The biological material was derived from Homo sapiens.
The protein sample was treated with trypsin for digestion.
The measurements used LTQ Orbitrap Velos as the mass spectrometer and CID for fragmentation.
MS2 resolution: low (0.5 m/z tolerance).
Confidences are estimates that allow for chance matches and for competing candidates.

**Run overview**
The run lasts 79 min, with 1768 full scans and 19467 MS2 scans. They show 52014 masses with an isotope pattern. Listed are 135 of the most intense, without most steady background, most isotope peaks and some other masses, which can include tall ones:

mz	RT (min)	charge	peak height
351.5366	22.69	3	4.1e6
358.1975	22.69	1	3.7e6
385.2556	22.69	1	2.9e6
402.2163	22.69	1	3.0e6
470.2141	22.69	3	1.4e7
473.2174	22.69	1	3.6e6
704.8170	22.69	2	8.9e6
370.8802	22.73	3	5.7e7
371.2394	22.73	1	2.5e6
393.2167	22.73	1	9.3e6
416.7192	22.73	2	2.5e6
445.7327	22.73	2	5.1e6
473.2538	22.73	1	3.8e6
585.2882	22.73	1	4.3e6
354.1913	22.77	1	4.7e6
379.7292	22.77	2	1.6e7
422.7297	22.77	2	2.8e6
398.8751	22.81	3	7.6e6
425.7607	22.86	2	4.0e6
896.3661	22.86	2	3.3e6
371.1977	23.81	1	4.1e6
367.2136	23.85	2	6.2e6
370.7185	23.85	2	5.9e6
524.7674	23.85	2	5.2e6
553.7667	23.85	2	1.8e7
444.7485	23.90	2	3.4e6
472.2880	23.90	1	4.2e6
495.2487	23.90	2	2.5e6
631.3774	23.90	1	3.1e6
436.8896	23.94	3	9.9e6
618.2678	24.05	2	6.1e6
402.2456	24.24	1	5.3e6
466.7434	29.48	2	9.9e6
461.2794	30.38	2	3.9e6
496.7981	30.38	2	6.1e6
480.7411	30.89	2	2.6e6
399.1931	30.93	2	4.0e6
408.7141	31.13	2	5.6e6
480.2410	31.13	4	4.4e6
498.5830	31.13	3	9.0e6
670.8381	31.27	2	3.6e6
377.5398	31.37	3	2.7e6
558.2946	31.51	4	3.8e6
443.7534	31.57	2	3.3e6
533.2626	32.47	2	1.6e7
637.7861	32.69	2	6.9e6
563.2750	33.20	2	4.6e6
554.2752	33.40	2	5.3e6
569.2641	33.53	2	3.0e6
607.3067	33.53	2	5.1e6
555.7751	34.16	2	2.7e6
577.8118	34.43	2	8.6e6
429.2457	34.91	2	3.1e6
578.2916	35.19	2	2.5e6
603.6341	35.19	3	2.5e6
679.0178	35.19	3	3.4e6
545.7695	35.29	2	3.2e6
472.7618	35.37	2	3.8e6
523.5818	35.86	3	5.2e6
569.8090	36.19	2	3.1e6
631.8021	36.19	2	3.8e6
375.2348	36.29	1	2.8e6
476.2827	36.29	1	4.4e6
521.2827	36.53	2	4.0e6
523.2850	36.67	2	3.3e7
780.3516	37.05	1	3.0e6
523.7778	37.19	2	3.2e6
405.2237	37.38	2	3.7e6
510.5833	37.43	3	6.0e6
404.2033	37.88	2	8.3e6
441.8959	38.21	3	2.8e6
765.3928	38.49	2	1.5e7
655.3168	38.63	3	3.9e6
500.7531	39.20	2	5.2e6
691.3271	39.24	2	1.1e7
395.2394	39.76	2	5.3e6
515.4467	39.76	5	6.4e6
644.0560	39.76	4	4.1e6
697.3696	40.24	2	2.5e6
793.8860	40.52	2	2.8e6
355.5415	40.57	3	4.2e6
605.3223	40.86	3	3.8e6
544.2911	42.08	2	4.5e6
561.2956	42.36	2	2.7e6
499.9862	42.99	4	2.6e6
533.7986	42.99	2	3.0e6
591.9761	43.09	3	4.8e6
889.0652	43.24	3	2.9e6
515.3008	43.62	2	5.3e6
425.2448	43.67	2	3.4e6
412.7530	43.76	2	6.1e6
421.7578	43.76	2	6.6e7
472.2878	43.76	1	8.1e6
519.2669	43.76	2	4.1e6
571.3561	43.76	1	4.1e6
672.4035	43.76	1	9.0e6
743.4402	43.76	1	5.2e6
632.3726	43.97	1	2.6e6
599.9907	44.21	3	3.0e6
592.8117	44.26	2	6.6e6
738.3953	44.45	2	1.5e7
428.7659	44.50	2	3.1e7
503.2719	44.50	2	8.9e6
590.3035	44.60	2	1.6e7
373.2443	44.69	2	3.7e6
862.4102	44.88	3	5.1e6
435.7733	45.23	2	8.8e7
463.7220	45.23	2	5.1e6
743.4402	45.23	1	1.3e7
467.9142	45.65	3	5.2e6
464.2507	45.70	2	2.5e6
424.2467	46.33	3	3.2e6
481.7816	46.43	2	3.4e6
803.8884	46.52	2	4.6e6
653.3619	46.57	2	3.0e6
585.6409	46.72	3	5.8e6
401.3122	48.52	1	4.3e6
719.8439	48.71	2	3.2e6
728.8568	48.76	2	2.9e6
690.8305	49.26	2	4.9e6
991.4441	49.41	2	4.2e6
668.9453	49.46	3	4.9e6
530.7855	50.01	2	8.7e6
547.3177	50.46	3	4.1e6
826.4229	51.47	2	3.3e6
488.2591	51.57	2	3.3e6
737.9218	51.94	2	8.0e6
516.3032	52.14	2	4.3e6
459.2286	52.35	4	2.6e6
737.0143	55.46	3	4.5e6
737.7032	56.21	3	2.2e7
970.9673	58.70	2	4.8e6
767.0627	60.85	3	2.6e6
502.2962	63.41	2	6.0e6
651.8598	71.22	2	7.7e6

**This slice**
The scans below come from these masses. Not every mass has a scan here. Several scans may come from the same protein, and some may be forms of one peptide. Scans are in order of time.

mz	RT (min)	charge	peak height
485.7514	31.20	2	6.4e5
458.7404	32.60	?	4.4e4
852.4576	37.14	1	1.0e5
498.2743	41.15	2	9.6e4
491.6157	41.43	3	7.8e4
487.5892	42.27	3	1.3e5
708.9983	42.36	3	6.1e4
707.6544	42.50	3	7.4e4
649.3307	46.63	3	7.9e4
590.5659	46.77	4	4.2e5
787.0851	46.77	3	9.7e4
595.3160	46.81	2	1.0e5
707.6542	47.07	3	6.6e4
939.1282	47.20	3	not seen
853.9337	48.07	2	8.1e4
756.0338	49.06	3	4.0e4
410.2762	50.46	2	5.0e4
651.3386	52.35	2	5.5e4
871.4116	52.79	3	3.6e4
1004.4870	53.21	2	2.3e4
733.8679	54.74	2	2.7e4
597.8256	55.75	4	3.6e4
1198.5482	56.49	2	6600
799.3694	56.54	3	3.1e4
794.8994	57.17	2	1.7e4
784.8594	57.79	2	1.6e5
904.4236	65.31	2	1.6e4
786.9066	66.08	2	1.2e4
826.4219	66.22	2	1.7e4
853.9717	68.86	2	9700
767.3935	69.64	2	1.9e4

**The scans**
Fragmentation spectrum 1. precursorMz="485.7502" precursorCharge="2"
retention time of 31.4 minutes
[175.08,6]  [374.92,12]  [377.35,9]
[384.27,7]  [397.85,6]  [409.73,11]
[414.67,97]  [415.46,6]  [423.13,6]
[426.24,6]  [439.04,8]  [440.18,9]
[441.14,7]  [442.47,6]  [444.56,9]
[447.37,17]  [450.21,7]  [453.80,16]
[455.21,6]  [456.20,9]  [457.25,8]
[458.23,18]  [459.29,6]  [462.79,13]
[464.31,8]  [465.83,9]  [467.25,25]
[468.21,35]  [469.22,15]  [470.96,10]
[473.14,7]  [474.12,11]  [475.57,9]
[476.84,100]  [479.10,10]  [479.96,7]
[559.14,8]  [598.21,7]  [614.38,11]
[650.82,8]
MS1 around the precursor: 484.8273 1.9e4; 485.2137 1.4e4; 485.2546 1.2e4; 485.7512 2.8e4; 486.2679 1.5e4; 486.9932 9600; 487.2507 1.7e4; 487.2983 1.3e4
Top candidate: unknown

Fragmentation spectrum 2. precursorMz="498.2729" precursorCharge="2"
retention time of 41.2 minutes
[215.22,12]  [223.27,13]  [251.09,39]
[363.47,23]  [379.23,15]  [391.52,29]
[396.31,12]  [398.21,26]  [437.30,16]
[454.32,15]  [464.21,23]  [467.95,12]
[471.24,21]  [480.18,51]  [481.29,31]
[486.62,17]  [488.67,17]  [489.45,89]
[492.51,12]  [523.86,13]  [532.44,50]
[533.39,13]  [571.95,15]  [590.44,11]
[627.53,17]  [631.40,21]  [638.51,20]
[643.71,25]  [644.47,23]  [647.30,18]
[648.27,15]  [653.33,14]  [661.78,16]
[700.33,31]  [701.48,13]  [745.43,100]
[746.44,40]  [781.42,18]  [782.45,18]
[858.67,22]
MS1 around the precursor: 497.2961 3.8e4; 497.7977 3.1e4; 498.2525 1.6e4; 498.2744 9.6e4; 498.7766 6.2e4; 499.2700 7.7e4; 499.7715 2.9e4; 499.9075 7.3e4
Top candidate: HLNVPRPY
Conf.: 98%
Runners-up: -
Protein: Zinc finger protein 644 (ZNF644, Q9H582)
Peaks accounted for:
745.43  y6
489.45  precursor-H2O++
532.44  y4
746.44  y6 isotope
251.09  b2
464.21  b4
858.67  y7
631.40  y5
223.27  a2
533.39  y4 isotope

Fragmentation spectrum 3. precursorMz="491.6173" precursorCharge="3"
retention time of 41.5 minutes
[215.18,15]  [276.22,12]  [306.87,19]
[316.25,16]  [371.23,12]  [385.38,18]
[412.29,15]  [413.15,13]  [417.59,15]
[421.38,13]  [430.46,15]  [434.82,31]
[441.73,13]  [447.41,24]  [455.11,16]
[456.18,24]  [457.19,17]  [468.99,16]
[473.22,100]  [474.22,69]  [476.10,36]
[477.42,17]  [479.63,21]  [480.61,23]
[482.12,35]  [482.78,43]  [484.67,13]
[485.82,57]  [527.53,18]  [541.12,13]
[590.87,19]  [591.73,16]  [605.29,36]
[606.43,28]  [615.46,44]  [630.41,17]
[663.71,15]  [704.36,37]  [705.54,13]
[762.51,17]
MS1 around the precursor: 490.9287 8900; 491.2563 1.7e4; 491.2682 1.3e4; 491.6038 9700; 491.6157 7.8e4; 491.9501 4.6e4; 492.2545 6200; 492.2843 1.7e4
Top candidate: RKLELEVETVEK
Conf.: 75%
Runners-up: -
Protein: Protein HIRA (HIRA, P54198), if the peptide is right
Peaks accounted for:
485.82  precursor-H2O+++
704.36  y6
476.10  y4
605.29  y5
434.82  b7++
385.38  b6++
663.71  b11++
417.59  y7++
705.54  y6 isotope
276.22  y2

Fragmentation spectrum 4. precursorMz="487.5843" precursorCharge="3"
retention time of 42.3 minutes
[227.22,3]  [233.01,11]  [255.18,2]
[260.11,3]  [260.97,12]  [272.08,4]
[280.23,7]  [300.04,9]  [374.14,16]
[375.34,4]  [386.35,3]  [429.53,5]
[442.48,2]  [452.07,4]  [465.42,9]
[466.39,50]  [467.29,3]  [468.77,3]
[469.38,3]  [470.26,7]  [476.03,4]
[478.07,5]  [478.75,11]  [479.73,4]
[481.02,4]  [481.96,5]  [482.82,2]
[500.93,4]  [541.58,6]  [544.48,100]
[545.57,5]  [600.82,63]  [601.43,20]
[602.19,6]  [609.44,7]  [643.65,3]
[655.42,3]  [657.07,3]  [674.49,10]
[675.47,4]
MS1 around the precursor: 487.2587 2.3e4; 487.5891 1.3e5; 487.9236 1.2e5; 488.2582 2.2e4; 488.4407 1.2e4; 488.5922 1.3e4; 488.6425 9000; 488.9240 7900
Top candidate: M(ox)LISAASPDIRDR
Conf.: 99%
Runners-up: -
Protein: Transcription factor E2F7 (E2F7, Q96AV8)
Peaks accounted for:
544.48  y10++
600.82  y11++
374.14  b3
260.97  b2
233.01  a2
674.49  y5
465.42  y8++
375.34  b3 isotope
675.47  y5 isotope
272.08  y2-H2O

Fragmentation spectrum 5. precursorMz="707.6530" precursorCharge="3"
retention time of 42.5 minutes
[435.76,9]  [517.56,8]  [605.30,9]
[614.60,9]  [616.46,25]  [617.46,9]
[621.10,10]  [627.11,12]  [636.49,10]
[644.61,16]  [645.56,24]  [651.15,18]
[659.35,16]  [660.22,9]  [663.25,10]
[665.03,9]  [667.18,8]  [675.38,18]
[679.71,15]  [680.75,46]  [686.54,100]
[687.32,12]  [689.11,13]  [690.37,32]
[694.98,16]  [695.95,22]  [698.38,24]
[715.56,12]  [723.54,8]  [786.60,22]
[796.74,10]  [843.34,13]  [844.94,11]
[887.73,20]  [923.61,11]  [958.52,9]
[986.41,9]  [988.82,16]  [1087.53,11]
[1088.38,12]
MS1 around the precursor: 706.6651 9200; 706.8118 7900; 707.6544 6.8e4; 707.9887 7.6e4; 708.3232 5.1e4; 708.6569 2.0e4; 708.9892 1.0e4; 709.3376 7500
Top candidate: (ac)-SDQDHSMDEM(ox)TAVVKIEK
Conf.: 85%
Runners-up: (ac)-SDQDHSM(ox)DEMTAVVKIEK, probability 15%
Protein: Transcription factor Sp1 (SP1, P08047)
Peaks accounted for under the best match:
616.46  y5
786.60  y7
887.73  y8
694.98  b12-H2O++
843.34  b7
715.56  y6
923.61  b16++
1087.53  b9
617.46  y5 isotope
958.52  b8
665.03  y17+++
517.56  y4

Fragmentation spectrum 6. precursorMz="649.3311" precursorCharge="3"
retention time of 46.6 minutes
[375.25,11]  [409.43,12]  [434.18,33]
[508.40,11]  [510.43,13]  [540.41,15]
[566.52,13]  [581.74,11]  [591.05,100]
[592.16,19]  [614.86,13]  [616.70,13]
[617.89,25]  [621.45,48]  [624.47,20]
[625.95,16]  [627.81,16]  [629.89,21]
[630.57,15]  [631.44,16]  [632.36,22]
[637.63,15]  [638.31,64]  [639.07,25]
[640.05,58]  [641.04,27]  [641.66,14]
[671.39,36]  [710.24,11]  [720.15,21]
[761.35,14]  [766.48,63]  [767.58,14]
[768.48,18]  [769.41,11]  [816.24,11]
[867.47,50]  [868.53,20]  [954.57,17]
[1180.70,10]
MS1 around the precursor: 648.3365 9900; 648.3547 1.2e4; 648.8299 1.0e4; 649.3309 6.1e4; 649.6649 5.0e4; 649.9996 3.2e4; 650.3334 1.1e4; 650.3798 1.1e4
Top candidate: SHSVVQQPESPVYVGHPV
Conf.: 99%
Runners-up: -
Protein: Transcription factor E2F7 (E2F7, Q96AV8)
Peaks accounted for:
591.05  y11++
638.31  b6 or b12++
766.48  b7
867.47  y8
671.39  y6
434.18  y8++
720.15  b13++
868.53  y8 isotope
768.48  y14++
954.57  y9
540.41  b10++
767.58  b7 isotope
510.43  b5
508.40  y5
1180.70  y11

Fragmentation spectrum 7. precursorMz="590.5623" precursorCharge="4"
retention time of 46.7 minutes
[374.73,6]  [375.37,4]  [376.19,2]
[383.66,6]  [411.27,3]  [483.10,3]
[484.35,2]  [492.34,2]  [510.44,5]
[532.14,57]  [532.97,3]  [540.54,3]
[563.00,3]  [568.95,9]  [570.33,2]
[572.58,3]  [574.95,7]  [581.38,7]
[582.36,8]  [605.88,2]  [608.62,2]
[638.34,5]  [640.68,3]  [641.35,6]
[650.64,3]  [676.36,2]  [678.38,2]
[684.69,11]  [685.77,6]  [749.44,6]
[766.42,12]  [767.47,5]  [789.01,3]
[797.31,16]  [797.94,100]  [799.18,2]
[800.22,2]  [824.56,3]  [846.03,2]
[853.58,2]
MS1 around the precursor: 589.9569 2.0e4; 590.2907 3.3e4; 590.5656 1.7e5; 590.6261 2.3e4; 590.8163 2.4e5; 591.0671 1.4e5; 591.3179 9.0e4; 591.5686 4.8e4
Compared with scan 6, the neutral mass is about 413.25 Da heavier. The peaks in common include that scan's b5 and b7. Shifted by that mass, divided by the ion's charge: that scan's y11++ to 797.31 (y15++ here).
Top candidate: SHSVVQQPESPVYVGHPVSVVK
Conf.: 90%
Runners-up: -
Protein: Transcription factor E2F7 (E2F7, Q96AV8)
Peaks accounted for:
532.14  y15+++
797.31  y15++
766.42  b7
684.69  y13++
510.44  b5
767.47  b7 isotope
411.27  b4

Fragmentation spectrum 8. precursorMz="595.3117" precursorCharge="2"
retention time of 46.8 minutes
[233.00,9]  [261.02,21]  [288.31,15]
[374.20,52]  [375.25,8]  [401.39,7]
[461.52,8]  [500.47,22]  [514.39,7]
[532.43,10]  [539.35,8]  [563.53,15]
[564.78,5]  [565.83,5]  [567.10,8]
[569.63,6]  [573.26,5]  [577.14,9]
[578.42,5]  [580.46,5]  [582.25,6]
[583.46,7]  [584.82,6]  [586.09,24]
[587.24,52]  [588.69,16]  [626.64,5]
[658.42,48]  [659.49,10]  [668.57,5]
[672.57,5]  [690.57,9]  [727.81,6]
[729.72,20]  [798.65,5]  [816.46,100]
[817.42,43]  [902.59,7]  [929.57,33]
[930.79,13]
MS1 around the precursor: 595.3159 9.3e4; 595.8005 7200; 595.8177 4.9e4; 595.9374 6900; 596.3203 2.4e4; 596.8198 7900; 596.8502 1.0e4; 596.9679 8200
Top candidate: M(ox)LISAASPDIR
Conf.: 99%
Runners-up: -
Protein: Transcription factor E2F7 (E2F7, Q96AV8)
Peaks accounted for:
816.46  y8
587.24  y5
374.20  b3
658.42  y6
817.42  y8 isotope
929.57  y9
500.47  y4
261.02  b2
729.72  y7
288.31  y2
532.43  b5
659.49  y6 isotope
690.57  b7
233.00  a2
375.25  b3 isotope
461.52  b4
902.59  b9
514.39  b5-H2O
798.65  y8-H2O
672.57  b7-H2O

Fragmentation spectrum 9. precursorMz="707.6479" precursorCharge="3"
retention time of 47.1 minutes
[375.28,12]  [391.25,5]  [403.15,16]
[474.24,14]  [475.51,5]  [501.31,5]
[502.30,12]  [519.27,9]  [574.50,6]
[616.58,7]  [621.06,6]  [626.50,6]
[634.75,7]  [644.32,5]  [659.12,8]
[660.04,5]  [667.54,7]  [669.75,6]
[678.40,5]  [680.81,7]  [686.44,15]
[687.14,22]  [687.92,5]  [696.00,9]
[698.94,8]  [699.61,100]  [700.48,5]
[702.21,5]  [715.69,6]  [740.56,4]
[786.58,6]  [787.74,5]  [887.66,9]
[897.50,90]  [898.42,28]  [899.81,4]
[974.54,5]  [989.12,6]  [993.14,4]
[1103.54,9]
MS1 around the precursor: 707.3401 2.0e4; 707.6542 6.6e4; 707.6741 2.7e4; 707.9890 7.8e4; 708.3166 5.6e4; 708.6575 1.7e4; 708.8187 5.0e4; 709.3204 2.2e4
The same precursor as scan 5, but 5 min later. A modification may sit on another residue here, which would move the fragments between the two sites. Shared peaks include that scan's y5, y6, y7 and y8.
Top candidate: (ac)-SDQDHSM(ox)DEMTAVVKIEK
Conf.: 75%
Runners-up: (ac)-SDQDHSMDEM(ox)TAVVKIEK, probability 15%
Protein: Transcription factor Sp1 (SP1, P08047)
Peaks accounted for under the best match:
887.66  y8
1103.54  b9
616.58  y5
715.69  y6
574.50  y10++
786.58  y7
974.54  b8

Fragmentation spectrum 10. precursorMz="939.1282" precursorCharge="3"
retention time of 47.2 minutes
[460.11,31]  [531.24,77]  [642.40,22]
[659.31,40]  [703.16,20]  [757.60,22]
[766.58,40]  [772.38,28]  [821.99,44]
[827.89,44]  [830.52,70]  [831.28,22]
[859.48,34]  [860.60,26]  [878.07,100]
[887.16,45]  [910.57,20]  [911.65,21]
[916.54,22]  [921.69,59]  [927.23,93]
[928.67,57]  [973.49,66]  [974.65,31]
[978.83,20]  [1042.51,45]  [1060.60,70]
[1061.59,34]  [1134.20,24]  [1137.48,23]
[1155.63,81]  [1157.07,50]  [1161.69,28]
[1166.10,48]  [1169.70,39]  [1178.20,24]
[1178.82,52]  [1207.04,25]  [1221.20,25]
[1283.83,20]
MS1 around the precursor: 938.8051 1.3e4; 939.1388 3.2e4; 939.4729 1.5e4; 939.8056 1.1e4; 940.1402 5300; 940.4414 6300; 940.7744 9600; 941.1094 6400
Top candidate: VSGLQGSDALNIQQN(deam)QTSGGSLQAGQQK
Conf.: 50%
Runners-up: VSGLQGSDALNIQQNQ(deam)TSGGSLQAGQQK, probability 25%; VSGLQGSDALNIQQ(deam)NQTSGGSLQAGQQK, probability 15%
Protein: Transcription factor Sp1 (SP1, P08047)
Peaks accounted for under the best match:
1155.63  b12
531.24  y5
1060.60  y11
973.49  y10
1178.82  b24++
1166.10  y23++
1042.51  b11
827.89  b16++
659.31  y6
1169.70  b24-H2O++
859.48  y8
1061.59  y11 isotope
460.11  y4
974.65  y10 isotope
772.38  y7
1161.69  y12
1221.20  y24-H2O++
1207.04  b25++
1134.20  b23-H2O++
1137.48  y22++
642.40  y6-NH3 or b13++
916.54  y9
703.16  y14++
978.83  b20++

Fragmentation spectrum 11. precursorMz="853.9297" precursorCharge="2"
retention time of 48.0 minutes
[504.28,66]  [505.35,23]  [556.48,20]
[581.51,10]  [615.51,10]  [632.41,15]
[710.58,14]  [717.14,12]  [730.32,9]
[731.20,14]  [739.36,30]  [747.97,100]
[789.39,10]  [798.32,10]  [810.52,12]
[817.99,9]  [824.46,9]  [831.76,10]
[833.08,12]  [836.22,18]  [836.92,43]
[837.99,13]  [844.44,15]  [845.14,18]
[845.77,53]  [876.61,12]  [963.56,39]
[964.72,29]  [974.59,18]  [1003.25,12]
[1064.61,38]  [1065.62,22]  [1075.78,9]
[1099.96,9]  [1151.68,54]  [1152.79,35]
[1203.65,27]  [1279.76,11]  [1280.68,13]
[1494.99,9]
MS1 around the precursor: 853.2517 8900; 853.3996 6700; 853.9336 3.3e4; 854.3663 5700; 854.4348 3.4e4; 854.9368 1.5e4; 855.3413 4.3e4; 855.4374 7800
Top candidate: LVTNQSTSEDQPLFK
Conf.: 99%
Runners-up: -
Protein: Centrosomal P4.1-associated protein (CPAP, Q9HC77)
Peaks accounted for:
747.97  y13++
504.28  y4
1151.68  y10
963.56  y8
1064.61  y9
1152.79  y10 isotope
964.72  y8 isotope
1203.65  b11
505.35  y4 isotope
1065.62  y9 isotope
556.48  b5
845.14  precursor-H2O++
632.41  y5
876.61  y7
1279.76  y11
615.51  a6 or y5-NH3

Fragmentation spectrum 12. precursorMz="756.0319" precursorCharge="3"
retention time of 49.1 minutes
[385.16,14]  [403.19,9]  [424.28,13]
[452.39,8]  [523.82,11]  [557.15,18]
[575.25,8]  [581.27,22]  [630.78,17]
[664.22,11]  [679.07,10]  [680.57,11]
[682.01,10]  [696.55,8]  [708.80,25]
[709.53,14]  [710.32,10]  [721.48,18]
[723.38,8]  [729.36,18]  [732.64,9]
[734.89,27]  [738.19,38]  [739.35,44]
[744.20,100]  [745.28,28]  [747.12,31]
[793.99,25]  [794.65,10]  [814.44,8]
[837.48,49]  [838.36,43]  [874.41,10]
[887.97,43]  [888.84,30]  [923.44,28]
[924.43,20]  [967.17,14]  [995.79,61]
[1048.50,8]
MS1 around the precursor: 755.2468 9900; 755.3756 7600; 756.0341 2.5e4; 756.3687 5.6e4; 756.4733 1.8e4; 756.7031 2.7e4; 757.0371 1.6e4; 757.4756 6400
Top candidate: EM(ox)GSATSVAGVVN(deam)GESLEDIRK
Conf.: 90%
Runners-up: -
Protein: Protein HIRA (HIRA, P54198)
Peaks accounted for:
744.20  y14++
995.79  y20++
837.48  y16++
887.97  y17++
738.19  b16-H2O++
747.12  b16++
923.44  y18++
793.99  y15++
708.80  y13++
581.27  y10++
967.17  y19++
664.22  y20+++
680.57  y12++
523.82  y9++ or y15-H2O+++
403.19  b4-H2O
575.25  b6-H2O

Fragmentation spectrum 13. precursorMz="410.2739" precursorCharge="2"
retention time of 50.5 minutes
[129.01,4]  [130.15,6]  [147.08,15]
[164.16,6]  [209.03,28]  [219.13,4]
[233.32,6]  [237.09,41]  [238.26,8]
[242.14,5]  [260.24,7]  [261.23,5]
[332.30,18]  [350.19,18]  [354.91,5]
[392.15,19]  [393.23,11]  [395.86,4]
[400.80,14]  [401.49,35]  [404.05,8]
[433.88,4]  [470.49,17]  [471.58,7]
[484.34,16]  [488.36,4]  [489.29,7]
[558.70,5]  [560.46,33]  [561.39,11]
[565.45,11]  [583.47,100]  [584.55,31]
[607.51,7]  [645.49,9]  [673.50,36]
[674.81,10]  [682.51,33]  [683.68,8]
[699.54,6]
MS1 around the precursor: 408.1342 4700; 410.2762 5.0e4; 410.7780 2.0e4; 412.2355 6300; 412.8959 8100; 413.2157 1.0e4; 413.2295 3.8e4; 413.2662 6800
Top candidate: HVLPLLK
Conf.: 99%
Runners-up: -
Protein: Exosome RNA helicase MTR4 (MTREX, P42285)
Peaks accounted for:
583.47  y5
237.09  b2
673.50  b6
401.49  precursor-H2O++
560.46  b5
682.51  y6
584.55  y5 isotope
209.03  a2
332.30  b3-H2O
350.19  b3
470.49  y4
147.08  y1
565.45  y5-H2O
561.39  b5 isotope
645.49  a6
683.68  y6 isotope
471.58  y4 isotope
260.24  y2
130.15  y1-NH3
242.14  y2-H2O
219.13  b2-H2O

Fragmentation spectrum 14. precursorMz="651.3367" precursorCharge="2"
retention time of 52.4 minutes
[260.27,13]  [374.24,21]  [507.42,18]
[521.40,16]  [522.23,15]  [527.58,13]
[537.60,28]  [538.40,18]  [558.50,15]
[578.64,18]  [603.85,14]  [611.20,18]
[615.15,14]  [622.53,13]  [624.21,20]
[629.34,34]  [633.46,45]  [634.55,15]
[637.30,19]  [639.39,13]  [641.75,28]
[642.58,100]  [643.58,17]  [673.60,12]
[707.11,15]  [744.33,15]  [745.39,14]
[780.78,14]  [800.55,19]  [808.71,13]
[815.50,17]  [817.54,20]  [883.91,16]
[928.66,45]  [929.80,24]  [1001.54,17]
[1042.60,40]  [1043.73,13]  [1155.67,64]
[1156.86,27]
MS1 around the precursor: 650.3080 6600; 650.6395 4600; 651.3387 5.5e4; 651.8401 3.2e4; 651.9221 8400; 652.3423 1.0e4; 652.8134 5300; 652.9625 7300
Top candidate: VSGLQGSDALNIQ
Conf.: 99%
Runners-up: -
Protein: Transcription factor Sp1 (SP1, P08047)
Peaks accounted for:
642.58  precursor-H2O++
1155.67  b12
928.66  b10
1042.60  b11
629.34  b7
1156.86  b12 isotope
929.80  b10 isotope
374.24  y3
817.54  y8
815.50  b9
558.50  y5
744.33  b8
260.27  y2
1043.73  b11 isotope

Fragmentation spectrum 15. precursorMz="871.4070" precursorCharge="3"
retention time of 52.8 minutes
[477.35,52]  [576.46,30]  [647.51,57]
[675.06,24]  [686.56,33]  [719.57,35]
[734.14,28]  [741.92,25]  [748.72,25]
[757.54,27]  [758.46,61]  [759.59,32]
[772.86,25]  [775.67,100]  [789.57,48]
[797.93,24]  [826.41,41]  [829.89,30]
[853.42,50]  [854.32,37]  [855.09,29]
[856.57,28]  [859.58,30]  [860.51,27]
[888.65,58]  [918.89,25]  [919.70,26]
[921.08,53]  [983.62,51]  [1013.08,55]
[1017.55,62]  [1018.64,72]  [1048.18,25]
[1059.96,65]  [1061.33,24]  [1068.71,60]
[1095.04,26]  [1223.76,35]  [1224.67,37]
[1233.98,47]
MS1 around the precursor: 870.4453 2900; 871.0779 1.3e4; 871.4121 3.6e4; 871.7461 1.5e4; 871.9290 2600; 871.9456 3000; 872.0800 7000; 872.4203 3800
Top candidate: SKM(ox)QEVDFLEQNEELQAVDSQK at M+1
Conf.: 75%
Runners-up: -
Protein: Zinc finger protein 644 (ZNF644, Q9H582), if the peptide is right
Peaks accounted for:
775.67  y7
1018.64  b17++
1017.55  y9
888.65  y8
647.51  y6
477.35  y4
719.57  b6
1223.76  b10
576.46  y5
757.54  y7-H2O
918.89  b15++
797.93  b13++
1061.33  y18++

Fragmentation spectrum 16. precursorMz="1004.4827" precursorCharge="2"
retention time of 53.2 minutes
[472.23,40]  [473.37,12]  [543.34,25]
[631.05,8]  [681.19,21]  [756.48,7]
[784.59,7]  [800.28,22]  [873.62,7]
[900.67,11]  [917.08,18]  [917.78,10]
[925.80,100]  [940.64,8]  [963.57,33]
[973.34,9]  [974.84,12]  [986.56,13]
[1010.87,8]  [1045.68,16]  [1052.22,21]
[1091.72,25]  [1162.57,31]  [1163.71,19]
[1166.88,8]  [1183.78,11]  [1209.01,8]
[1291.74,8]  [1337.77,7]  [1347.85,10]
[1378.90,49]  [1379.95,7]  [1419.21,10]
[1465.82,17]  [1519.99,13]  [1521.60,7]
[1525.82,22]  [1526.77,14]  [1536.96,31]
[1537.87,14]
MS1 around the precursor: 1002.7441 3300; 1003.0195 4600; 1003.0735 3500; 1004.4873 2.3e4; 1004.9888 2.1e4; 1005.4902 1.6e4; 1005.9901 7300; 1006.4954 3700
Top candidate: ASPNLFSEAQYQEAPVEK
Conf.: 99%
Runners-up: -
Protein: Centrosomal P4.1-associated protein (CPAP, Q9HC77)
Peaks accounted for:
925.80  y16++
1378.90  y12
472.23  y4
963.57  y8
1536.96  b14
1162.57  y10
543.34  y5
1091.72  y9
800.28  y7
1525.82  y13
681.19  y12-H2O++
1163.71  y10 isotope
1465.82  b13
1045.68  b10
1526.77  y13 isotope
1537.87  b14 isotope
473.37  y4 isotope
1291.74  y11
1379.95  y12 isotope

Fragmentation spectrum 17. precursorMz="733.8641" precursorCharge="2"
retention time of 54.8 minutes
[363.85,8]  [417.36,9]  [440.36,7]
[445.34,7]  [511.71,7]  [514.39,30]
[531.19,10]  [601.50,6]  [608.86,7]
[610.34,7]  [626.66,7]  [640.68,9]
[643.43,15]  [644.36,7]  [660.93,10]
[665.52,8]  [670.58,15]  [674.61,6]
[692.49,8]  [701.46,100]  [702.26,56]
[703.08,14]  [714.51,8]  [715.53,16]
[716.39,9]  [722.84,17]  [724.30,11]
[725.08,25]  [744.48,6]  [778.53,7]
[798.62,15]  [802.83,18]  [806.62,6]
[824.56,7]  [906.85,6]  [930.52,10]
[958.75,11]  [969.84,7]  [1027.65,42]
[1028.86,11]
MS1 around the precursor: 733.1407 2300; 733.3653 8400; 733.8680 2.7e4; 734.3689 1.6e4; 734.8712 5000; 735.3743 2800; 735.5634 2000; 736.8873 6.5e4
Top candidate: (pyro)-QQAEPWTPTANLK
Conf.: 90%
Runners-up: -
Protein: Transcription factor E2F7 (E2F7, Q96AV8)
Peaks accounted for:
1027.65  y9
514.39  y9++
725.08  precursor-H2O++
643.43  y6
930.52  y8
824.56  b7
445.34  y4
440.36  b4
644.36  y6 isotope
744.48  y7

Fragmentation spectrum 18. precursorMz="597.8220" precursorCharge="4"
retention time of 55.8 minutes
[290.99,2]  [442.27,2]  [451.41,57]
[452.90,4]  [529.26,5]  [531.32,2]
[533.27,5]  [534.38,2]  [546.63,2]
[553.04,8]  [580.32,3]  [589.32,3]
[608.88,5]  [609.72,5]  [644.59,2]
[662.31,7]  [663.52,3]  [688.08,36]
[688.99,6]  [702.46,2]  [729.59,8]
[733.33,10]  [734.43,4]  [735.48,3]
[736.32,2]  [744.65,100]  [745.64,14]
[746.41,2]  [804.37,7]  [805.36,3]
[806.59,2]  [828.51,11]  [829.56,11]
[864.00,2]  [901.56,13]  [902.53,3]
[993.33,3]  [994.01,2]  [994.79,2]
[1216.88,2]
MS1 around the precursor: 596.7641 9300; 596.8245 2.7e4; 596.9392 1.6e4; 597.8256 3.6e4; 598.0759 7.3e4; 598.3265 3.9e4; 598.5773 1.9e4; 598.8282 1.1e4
Top candidate: ASIPLKDIHVN(deam)GQLPAAEEISGK
Conf.: 70%
Runners-up: -
Protein: Transcription factor E2F7 (E2F7, Q96AV8), if the peptide is right
Peaks accounted for:
744.65  b14++
451.41  y9++
688.08  b13++
901.56  y9
828.51  b16++
733.33  y7
553.04  b16+++
662.31  y6
804.37  y8
533.27  y5
734.43  y7 isotope
902.53  y9 isotope
805.36  y8 isotope
864.00  b17++
534.38  y5 isotope

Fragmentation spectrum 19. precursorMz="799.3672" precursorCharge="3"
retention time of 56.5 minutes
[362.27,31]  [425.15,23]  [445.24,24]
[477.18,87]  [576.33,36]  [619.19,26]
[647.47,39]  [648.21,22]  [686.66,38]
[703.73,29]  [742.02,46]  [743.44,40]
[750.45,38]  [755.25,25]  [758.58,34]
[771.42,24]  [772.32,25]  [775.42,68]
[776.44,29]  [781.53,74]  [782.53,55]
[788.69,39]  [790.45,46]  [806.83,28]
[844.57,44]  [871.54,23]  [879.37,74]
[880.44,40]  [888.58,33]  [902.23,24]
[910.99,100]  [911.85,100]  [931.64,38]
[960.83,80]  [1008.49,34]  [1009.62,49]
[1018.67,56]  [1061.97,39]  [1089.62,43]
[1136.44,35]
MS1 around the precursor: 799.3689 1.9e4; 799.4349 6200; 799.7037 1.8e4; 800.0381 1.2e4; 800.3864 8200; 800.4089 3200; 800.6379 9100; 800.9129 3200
Top candidate: M(ox)QEVDFLEQNEELQAVDSQK
Conf.: 99%
Runners-up: -
Protein: Zinc finger protein 644 (ZNF644, Q9H582)
Peaks accounted for:
910.99  b15++
477.18  y4
960.83  b16++
879.37  b7
775.42  y7
880.44  b7 isotope
647.47  y6
576.33  y5
1136.44  b9
1008.49  b8
888.58  y8
362.27  y3
776.44  y7 isotope
806.83  y14-H2O++
619.19  b5
755.25  b12++
445.24  y8++
871.54  y8-NH3

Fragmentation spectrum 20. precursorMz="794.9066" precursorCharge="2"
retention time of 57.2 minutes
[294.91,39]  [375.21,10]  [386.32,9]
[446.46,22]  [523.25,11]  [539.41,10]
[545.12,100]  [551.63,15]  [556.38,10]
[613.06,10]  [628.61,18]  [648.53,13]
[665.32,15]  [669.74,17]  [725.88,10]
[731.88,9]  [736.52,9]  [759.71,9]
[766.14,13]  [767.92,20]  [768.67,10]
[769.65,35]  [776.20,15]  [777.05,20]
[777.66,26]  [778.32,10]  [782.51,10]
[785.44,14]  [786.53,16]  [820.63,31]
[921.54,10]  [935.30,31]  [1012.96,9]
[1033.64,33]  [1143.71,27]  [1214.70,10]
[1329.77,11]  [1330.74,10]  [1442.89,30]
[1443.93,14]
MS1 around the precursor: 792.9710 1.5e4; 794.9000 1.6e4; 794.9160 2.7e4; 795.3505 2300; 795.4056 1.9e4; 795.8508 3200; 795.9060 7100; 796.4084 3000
Top candidate: LANSGINVM(ox)QVADLQ
Conf.: 90%
Runners-up: -
Protein: Transcription factor Sp1 (SP1, P08047)
Peaks accounted for:
545.12  y5
769.65  b8
1033.64  y9
820.63  y7
1442.89  b14
1143.71  b11
446.46  y4
1443.93  b14 isotope
1329.77  b13
375.21  y3
539.41  b6-NH3
1330.74  b13 isotope
556.38  b6
1214.70  b12
386.32  b4

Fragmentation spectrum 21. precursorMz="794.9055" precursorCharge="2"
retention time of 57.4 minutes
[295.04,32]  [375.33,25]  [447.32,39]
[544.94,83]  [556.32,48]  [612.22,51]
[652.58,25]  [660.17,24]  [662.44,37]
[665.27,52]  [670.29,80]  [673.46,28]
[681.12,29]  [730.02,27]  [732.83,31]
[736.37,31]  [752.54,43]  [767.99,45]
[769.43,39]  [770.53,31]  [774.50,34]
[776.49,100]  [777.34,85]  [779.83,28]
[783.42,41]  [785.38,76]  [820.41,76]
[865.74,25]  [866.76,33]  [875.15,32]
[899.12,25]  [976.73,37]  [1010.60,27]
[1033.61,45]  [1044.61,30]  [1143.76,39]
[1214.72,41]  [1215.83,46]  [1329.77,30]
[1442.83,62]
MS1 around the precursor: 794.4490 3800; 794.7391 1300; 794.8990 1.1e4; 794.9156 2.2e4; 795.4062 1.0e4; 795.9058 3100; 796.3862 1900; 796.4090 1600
Same precursor as scan 20 and at about the same time. The peaks in common include that scan's b8, b11, b12, b13, b14, y3, y7 and y9.
Top candidate: LANSGINVM(ox)QVADLQ
Conf.: 99%
Runners-up: -
Protein: Transcription factor Sp1 (SP1, P08047)
Peaks accounted for:
670.29  b7
820.41  y7
1442.83  b14
556.32  b6
1033.61  y9
1214.72  b12
769.43  b8
1143.76  b11
1329.77  b13
1044.61  b10
673.46  y6
652.58  b7-H2O
375.33  y3

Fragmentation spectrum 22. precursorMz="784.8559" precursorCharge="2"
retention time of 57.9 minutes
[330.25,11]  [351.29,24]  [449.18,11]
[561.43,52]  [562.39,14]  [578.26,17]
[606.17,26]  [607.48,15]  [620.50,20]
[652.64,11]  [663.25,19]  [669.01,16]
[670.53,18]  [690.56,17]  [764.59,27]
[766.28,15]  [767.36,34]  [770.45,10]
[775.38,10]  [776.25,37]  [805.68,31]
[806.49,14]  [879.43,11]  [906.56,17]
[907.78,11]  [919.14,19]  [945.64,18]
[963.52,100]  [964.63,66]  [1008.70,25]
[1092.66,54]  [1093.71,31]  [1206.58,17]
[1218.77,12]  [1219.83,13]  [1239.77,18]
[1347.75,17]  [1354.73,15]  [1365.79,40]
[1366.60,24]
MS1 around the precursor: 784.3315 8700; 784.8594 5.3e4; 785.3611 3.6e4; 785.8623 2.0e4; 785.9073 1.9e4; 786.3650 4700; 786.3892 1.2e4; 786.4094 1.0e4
Top candidate: DVDFEGTDEPIFGK
Conf.: 99%
Runners-up: -
Protein: Exosome RNA helicase MTR4 (MTREX, P42285)
Peaks accounted for:
963.52  y9
964.63  y9 isotope
1092.66  y10
561.43  y5
1365.79  b12
776.25  precursor-H2O++
805.68  y7
1093.71  y10 isotope
764.59  b7
606.17  b5
1008.70  b9
1366.60  b12 isotope
351.29  y3
620.50  y11++
663.25  b6
945.64  y9-H2O
1239.77  y11
906.56  y8
690.56  y6
1347.75  b12-H2O
578.26  a5
1354.73  y12
806.49  y7 isotope
562.39  y5 isotope
1218.77  b11
330.25  b3
879.43  b8

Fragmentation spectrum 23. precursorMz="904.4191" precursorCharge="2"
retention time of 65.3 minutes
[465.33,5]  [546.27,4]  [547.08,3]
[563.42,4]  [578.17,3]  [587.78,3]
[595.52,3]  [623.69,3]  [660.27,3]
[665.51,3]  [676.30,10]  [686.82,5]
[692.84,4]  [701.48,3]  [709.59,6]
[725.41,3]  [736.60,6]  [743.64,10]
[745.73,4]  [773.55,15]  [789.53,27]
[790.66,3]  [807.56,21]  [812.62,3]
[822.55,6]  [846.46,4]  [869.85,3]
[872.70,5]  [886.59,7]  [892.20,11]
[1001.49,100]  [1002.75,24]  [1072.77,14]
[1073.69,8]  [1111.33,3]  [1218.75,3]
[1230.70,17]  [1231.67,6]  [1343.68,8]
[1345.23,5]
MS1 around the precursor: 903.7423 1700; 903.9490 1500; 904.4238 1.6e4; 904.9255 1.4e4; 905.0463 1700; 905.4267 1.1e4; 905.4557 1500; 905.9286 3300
Top candidate: GM(ox)FLISAAPPEMYEVH
Conf.: 80%
Runners-up: -
Protein: Rho guanine nucleotide exchange factor 2 (ARHGEF2, Q92974), if the peptide is right
Peaks accounted for:
1001.49  y8
789.53  b8-H2O or y6-H2O
807.56  y6 or b8
1230.70  y11
1072.77  y9
1343.68  y12
1073.69  y9 isotope
1231.67  y11 isotope
736.60  b7
465.33  b4
665.51  b6
660.27  y5-H2O

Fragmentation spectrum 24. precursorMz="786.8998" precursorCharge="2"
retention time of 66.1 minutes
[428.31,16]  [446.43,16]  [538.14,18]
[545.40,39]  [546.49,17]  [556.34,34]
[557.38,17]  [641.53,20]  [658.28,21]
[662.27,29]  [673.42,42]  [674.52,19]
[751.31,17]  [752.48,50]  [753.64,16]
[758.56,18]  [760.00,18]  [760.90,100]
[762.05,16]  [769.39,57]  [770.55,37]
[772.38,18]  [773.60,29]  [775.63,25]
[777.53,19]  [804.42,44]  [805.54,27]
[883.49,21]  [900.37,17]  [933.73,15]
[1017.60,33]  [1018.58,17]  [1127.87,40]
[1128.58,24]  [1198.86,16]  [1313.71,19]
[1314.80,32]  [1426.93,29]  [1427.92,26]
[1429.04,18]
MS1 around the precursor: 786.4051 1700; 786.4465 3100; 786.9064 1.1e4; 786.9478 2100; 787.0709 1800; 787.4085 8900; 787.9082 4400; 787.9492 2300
Compared with scan 21, this peptide measures about 16.01 Da lighter. Recurring here: that scan's b6, b8 and y6. Moved by the same mass: scan 21's b13 to 1313.71, b14 to 1426.93, y7 to 804.42, y9 to 1017.60.
Top candidate: LANSGINVMQVADLQ
Conf.: 99%
Runners-up: -
Protein: Transcription factor Sp1 (SP1, P08047)
Peaks accounted for:
769.39  b8
752.48  b8-NH3
804.42  y7
673.42  y6
545.40  y5
770.55  b8 isotope
556.34  b6
1017.60  y9
1426.93  b14
805.54  y7 isotope
1427.92  b14 isotope
883.49  b9-NH3
1313.71  b13
674.52  y6 isotope
557.38  b6 isotope
546.49  y5 isotope
1018.58  y9 isotope
428.31  y4-H2O
446.43  y4
753.64  b8-NH3 isotope

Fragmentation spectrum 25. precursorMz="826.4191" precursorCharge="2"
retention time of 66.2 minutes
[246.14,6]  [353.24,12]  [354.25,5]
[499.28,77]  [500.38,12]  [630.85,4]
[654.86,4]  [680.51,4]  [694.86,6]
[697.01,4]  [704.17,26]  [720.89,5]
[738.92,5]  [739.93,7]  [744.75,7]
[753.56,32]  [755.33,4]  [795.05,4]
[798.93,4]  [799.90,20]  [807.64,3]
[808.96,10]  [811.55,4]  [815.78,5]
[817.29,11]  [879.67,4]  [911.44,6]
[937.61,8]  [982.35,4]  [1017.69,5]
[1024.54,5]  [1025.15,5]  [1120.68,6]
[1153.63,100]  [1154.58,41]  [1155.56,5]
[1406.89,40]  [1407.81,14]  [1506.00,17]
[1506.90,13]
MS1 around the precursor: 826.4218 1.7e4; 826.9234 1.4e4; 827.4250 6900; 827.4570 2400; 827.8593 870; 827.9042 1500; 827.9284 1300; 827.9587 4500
Top candidate: TGMLEELHLEPGVVQ
Conf.: 85%
Runners-up: -
Protein: Rho guanine nucleotide exchange factor 2 (ARHGEF2, Q92974)
Peaks accounted for:
1153.63  b10
499.28  y5
1154.58  b10 isotope
1406.89  b13
753.56  b14++
704.17  b13++
1506.00  b14
1407.81  b13 isotope
1506.90  b14 isotope
500.38  y5 isotope
817.29  precursor-H2O++
246.14  y2
911.44  b8
1120.68  y10
1024.54  b9

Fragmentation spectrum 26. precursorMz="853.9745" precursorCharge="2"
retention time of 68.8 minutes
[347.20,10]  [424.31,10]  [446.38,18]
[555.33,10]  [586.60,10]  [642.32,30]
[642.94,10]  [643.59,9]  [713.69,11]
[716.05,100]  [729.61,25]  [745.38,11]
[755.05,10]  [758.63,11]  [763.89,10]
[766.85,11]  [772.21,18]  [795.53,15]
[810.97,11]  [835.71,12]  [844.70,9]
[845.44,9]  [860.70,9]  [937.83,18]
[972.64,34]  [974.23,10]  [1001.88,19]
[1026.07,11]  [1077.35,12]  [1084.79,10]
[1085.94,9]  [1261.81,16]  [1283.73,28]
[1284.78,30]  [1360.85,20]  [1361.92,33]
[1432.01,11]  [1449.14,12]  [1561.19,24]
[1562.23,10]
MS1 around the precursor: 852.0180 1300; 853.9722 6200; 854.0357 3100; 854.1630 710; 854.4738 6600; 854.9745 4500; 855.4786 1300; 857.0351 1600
Top candidate: YIFPTLDKPSVVSLQ
Conf.: 90%
Runners-up: -
Protein: Rho guanine nucleotide exchange factor 2 (ARHGEF2, Q92974)
Peaks accounted for:
716.05  y13++
972.64  y9
1283.73  y12
729.61  y7
1360.85  b12
446.38  y4
1261.81  b11
424.31  b3
347.20  y3

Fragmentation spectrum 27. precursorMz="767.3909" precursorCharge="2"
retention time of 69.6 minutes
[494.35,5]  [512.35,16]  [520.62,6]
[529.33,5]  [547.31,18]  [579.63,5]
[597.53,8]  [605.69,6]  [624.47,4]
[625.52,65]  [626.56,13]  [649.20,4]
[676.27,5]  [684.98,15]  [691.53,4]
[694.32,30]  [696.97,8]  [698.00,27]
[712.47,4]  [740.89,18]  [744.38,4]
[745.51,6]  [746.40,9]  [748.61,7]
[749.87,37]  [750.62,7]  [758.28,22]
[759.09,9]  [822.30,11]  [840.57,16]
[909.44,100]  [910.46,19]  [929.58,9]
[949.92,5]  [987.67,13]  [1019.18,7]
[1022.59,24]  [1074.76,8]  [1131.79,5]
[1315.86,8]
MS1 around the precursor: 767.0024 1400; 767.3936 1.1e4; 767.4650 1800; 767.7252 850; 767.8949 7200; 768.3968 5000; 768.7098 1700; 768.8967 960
Top candidate: LGDLLISQFSGPSAE
Conf.: 99%
Runners-up: -
Protein: Rho guanine nucleotide exchange factor 2 (ARHGEF2, Q92974)
Peaks accounted for:
909.44  y9
625.52  b6
694.32  y7
1022.59  y10
758.28  precursor-H2O++
910.46  y9 isotope
547.31  y6
840.57  b8
512.35  b5
987.67  b9
626.56  b6 isotope
822.30  y8
1315.86  b13
1074.76  b10
597.53  a6
494.35  b5-H2O
529.33  y6-H2O
1131.79  b11
712.47  b7

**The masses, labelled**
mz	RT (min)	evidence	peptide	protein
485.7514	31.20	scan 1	unlabelled	-
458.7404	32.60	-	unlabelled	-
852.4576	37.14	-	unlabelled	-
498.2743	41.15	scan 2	HLNVPRPY	ZNF644
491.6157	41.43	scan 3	RKLELEVETVEK (uncertain)	HIRA, if the peptide is right
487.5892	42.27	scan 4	M(ox)LISAASPDIRDR	E2F7
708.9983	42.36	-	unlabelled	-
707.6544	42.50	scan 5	(ac)-SDQDHSMDEM(ox)TAVVKIEK (site uncertain)	SP1
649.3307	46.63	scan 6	SHSVVQQPESPVYVGHPV	E2F7
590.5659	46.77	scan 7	SHSVVQQPESPVYVGHPVSVVK	E2F7
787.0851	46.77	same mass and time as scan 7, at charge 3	SHSVVQQPESPVYVGHPVSVVK	E2F7
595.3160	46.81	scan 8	M(ox)LISAASPDIR	E2F7
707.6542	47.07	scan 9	(ac)-SDQDHSM(ox)DEMTAVVKIEK (site uncertain)	SP1
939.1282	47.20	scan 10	VSGLQGSDALNIQQN(deam)QTSGGSLQAGQQK (site uncertain)	SP1
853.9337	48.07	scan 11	LVTNQSTSEDQPLFK	CPAP
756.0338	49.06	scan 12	EM(ox)GSATSVAGVVN(deam)GESLEDIRK	HIRA
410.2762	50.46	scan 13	HVLPLLK	MTREX
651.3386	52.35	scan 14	VSGLQGSDALNIQ	SP1
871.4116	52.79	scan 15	SKM(ox)QEVDFLEQNEELQAVDSQK at M+1 (uncertain)	ZNF644, if the peptide is right
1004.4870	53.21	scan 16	ASPNLFSEAQYQEAPVEK	CPAP
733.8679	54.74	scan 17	(pyro)-QQAEPWTPTANLK	E2F7
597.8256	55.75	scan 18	ASIPLKDIHVN(deam)GQLPAAEEISGK (uncertain)	E2F7, if the peptide is right
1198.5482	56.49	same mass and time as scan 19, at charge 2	M(ox)QEVDFLEQNEELQAVDSQK	ZNF644
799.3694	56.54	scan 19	M(ox)QEVDFLEQNEELQAVDSQK	ZNF644
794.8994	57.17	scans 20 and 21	LANSGINVM(ox)QVADLQ	SP1
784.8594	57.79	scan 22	DVDFEGTDEPIFGK	MTREX
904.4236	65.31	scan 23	GM(ox)FLISAAPPEMYEVH (uncertain)	ARHGEF2, if the peptide is right
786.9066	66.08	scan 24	LANSGINVMQVADLQ	SP1
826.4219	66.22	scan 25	TGMLEELHLEPGVVQ	ARHGEF2
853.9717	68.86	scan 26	YIFPTLDKPSVVSLQ	ARHGEF2
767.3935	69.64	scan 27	LGDLLISQFSGPSAE	ARHGEF2

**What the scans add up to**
- Scans 2 and 19: 2 peptides of Zinc finger protein 644 (ZNF644, Q9H582). These scans cover residues 320-339 and 441-448 of its 1327 residues. Scan 15 may belong here too.
- Scans 4, 6, 7, 8 and 17: 5 peptides of Transcription factor E2F7 (E2F7, Q96AV8). These scans cover residues 76-101 and 831-852 of its 911 residues. Scan 18 may belong here too.
- Scans 5, 9, 10, 14, 20, 21 and 24: 4 peptides of Transcription factor Sp1 (SP1, P08047). These scans cover residues 2-19, 359-386 and 762-776 of its 785 residues.
- Scans 11 and 16: 2 peptides of Centrosomal P4.1-associated protein (CPAP, Q9HC77). These scans cover residues 259-276 and 400-414 of its 1338 residues.
- Scans 13 and 22: 2 peptides of Exosome RNA helicase MTR4 (MTREX, P42285). These scans cover residues 65-78 and 443-449 of its 1042 residues.
- Scans 25, 26 and 27: 3 peptides of Rho guanine nucleotide exchange factor 2 (ARHGEF2, Q92974). These scans cover residues 263-277, 318-332 and 510-524 of its 986 residues. Scan 23 may belong here too.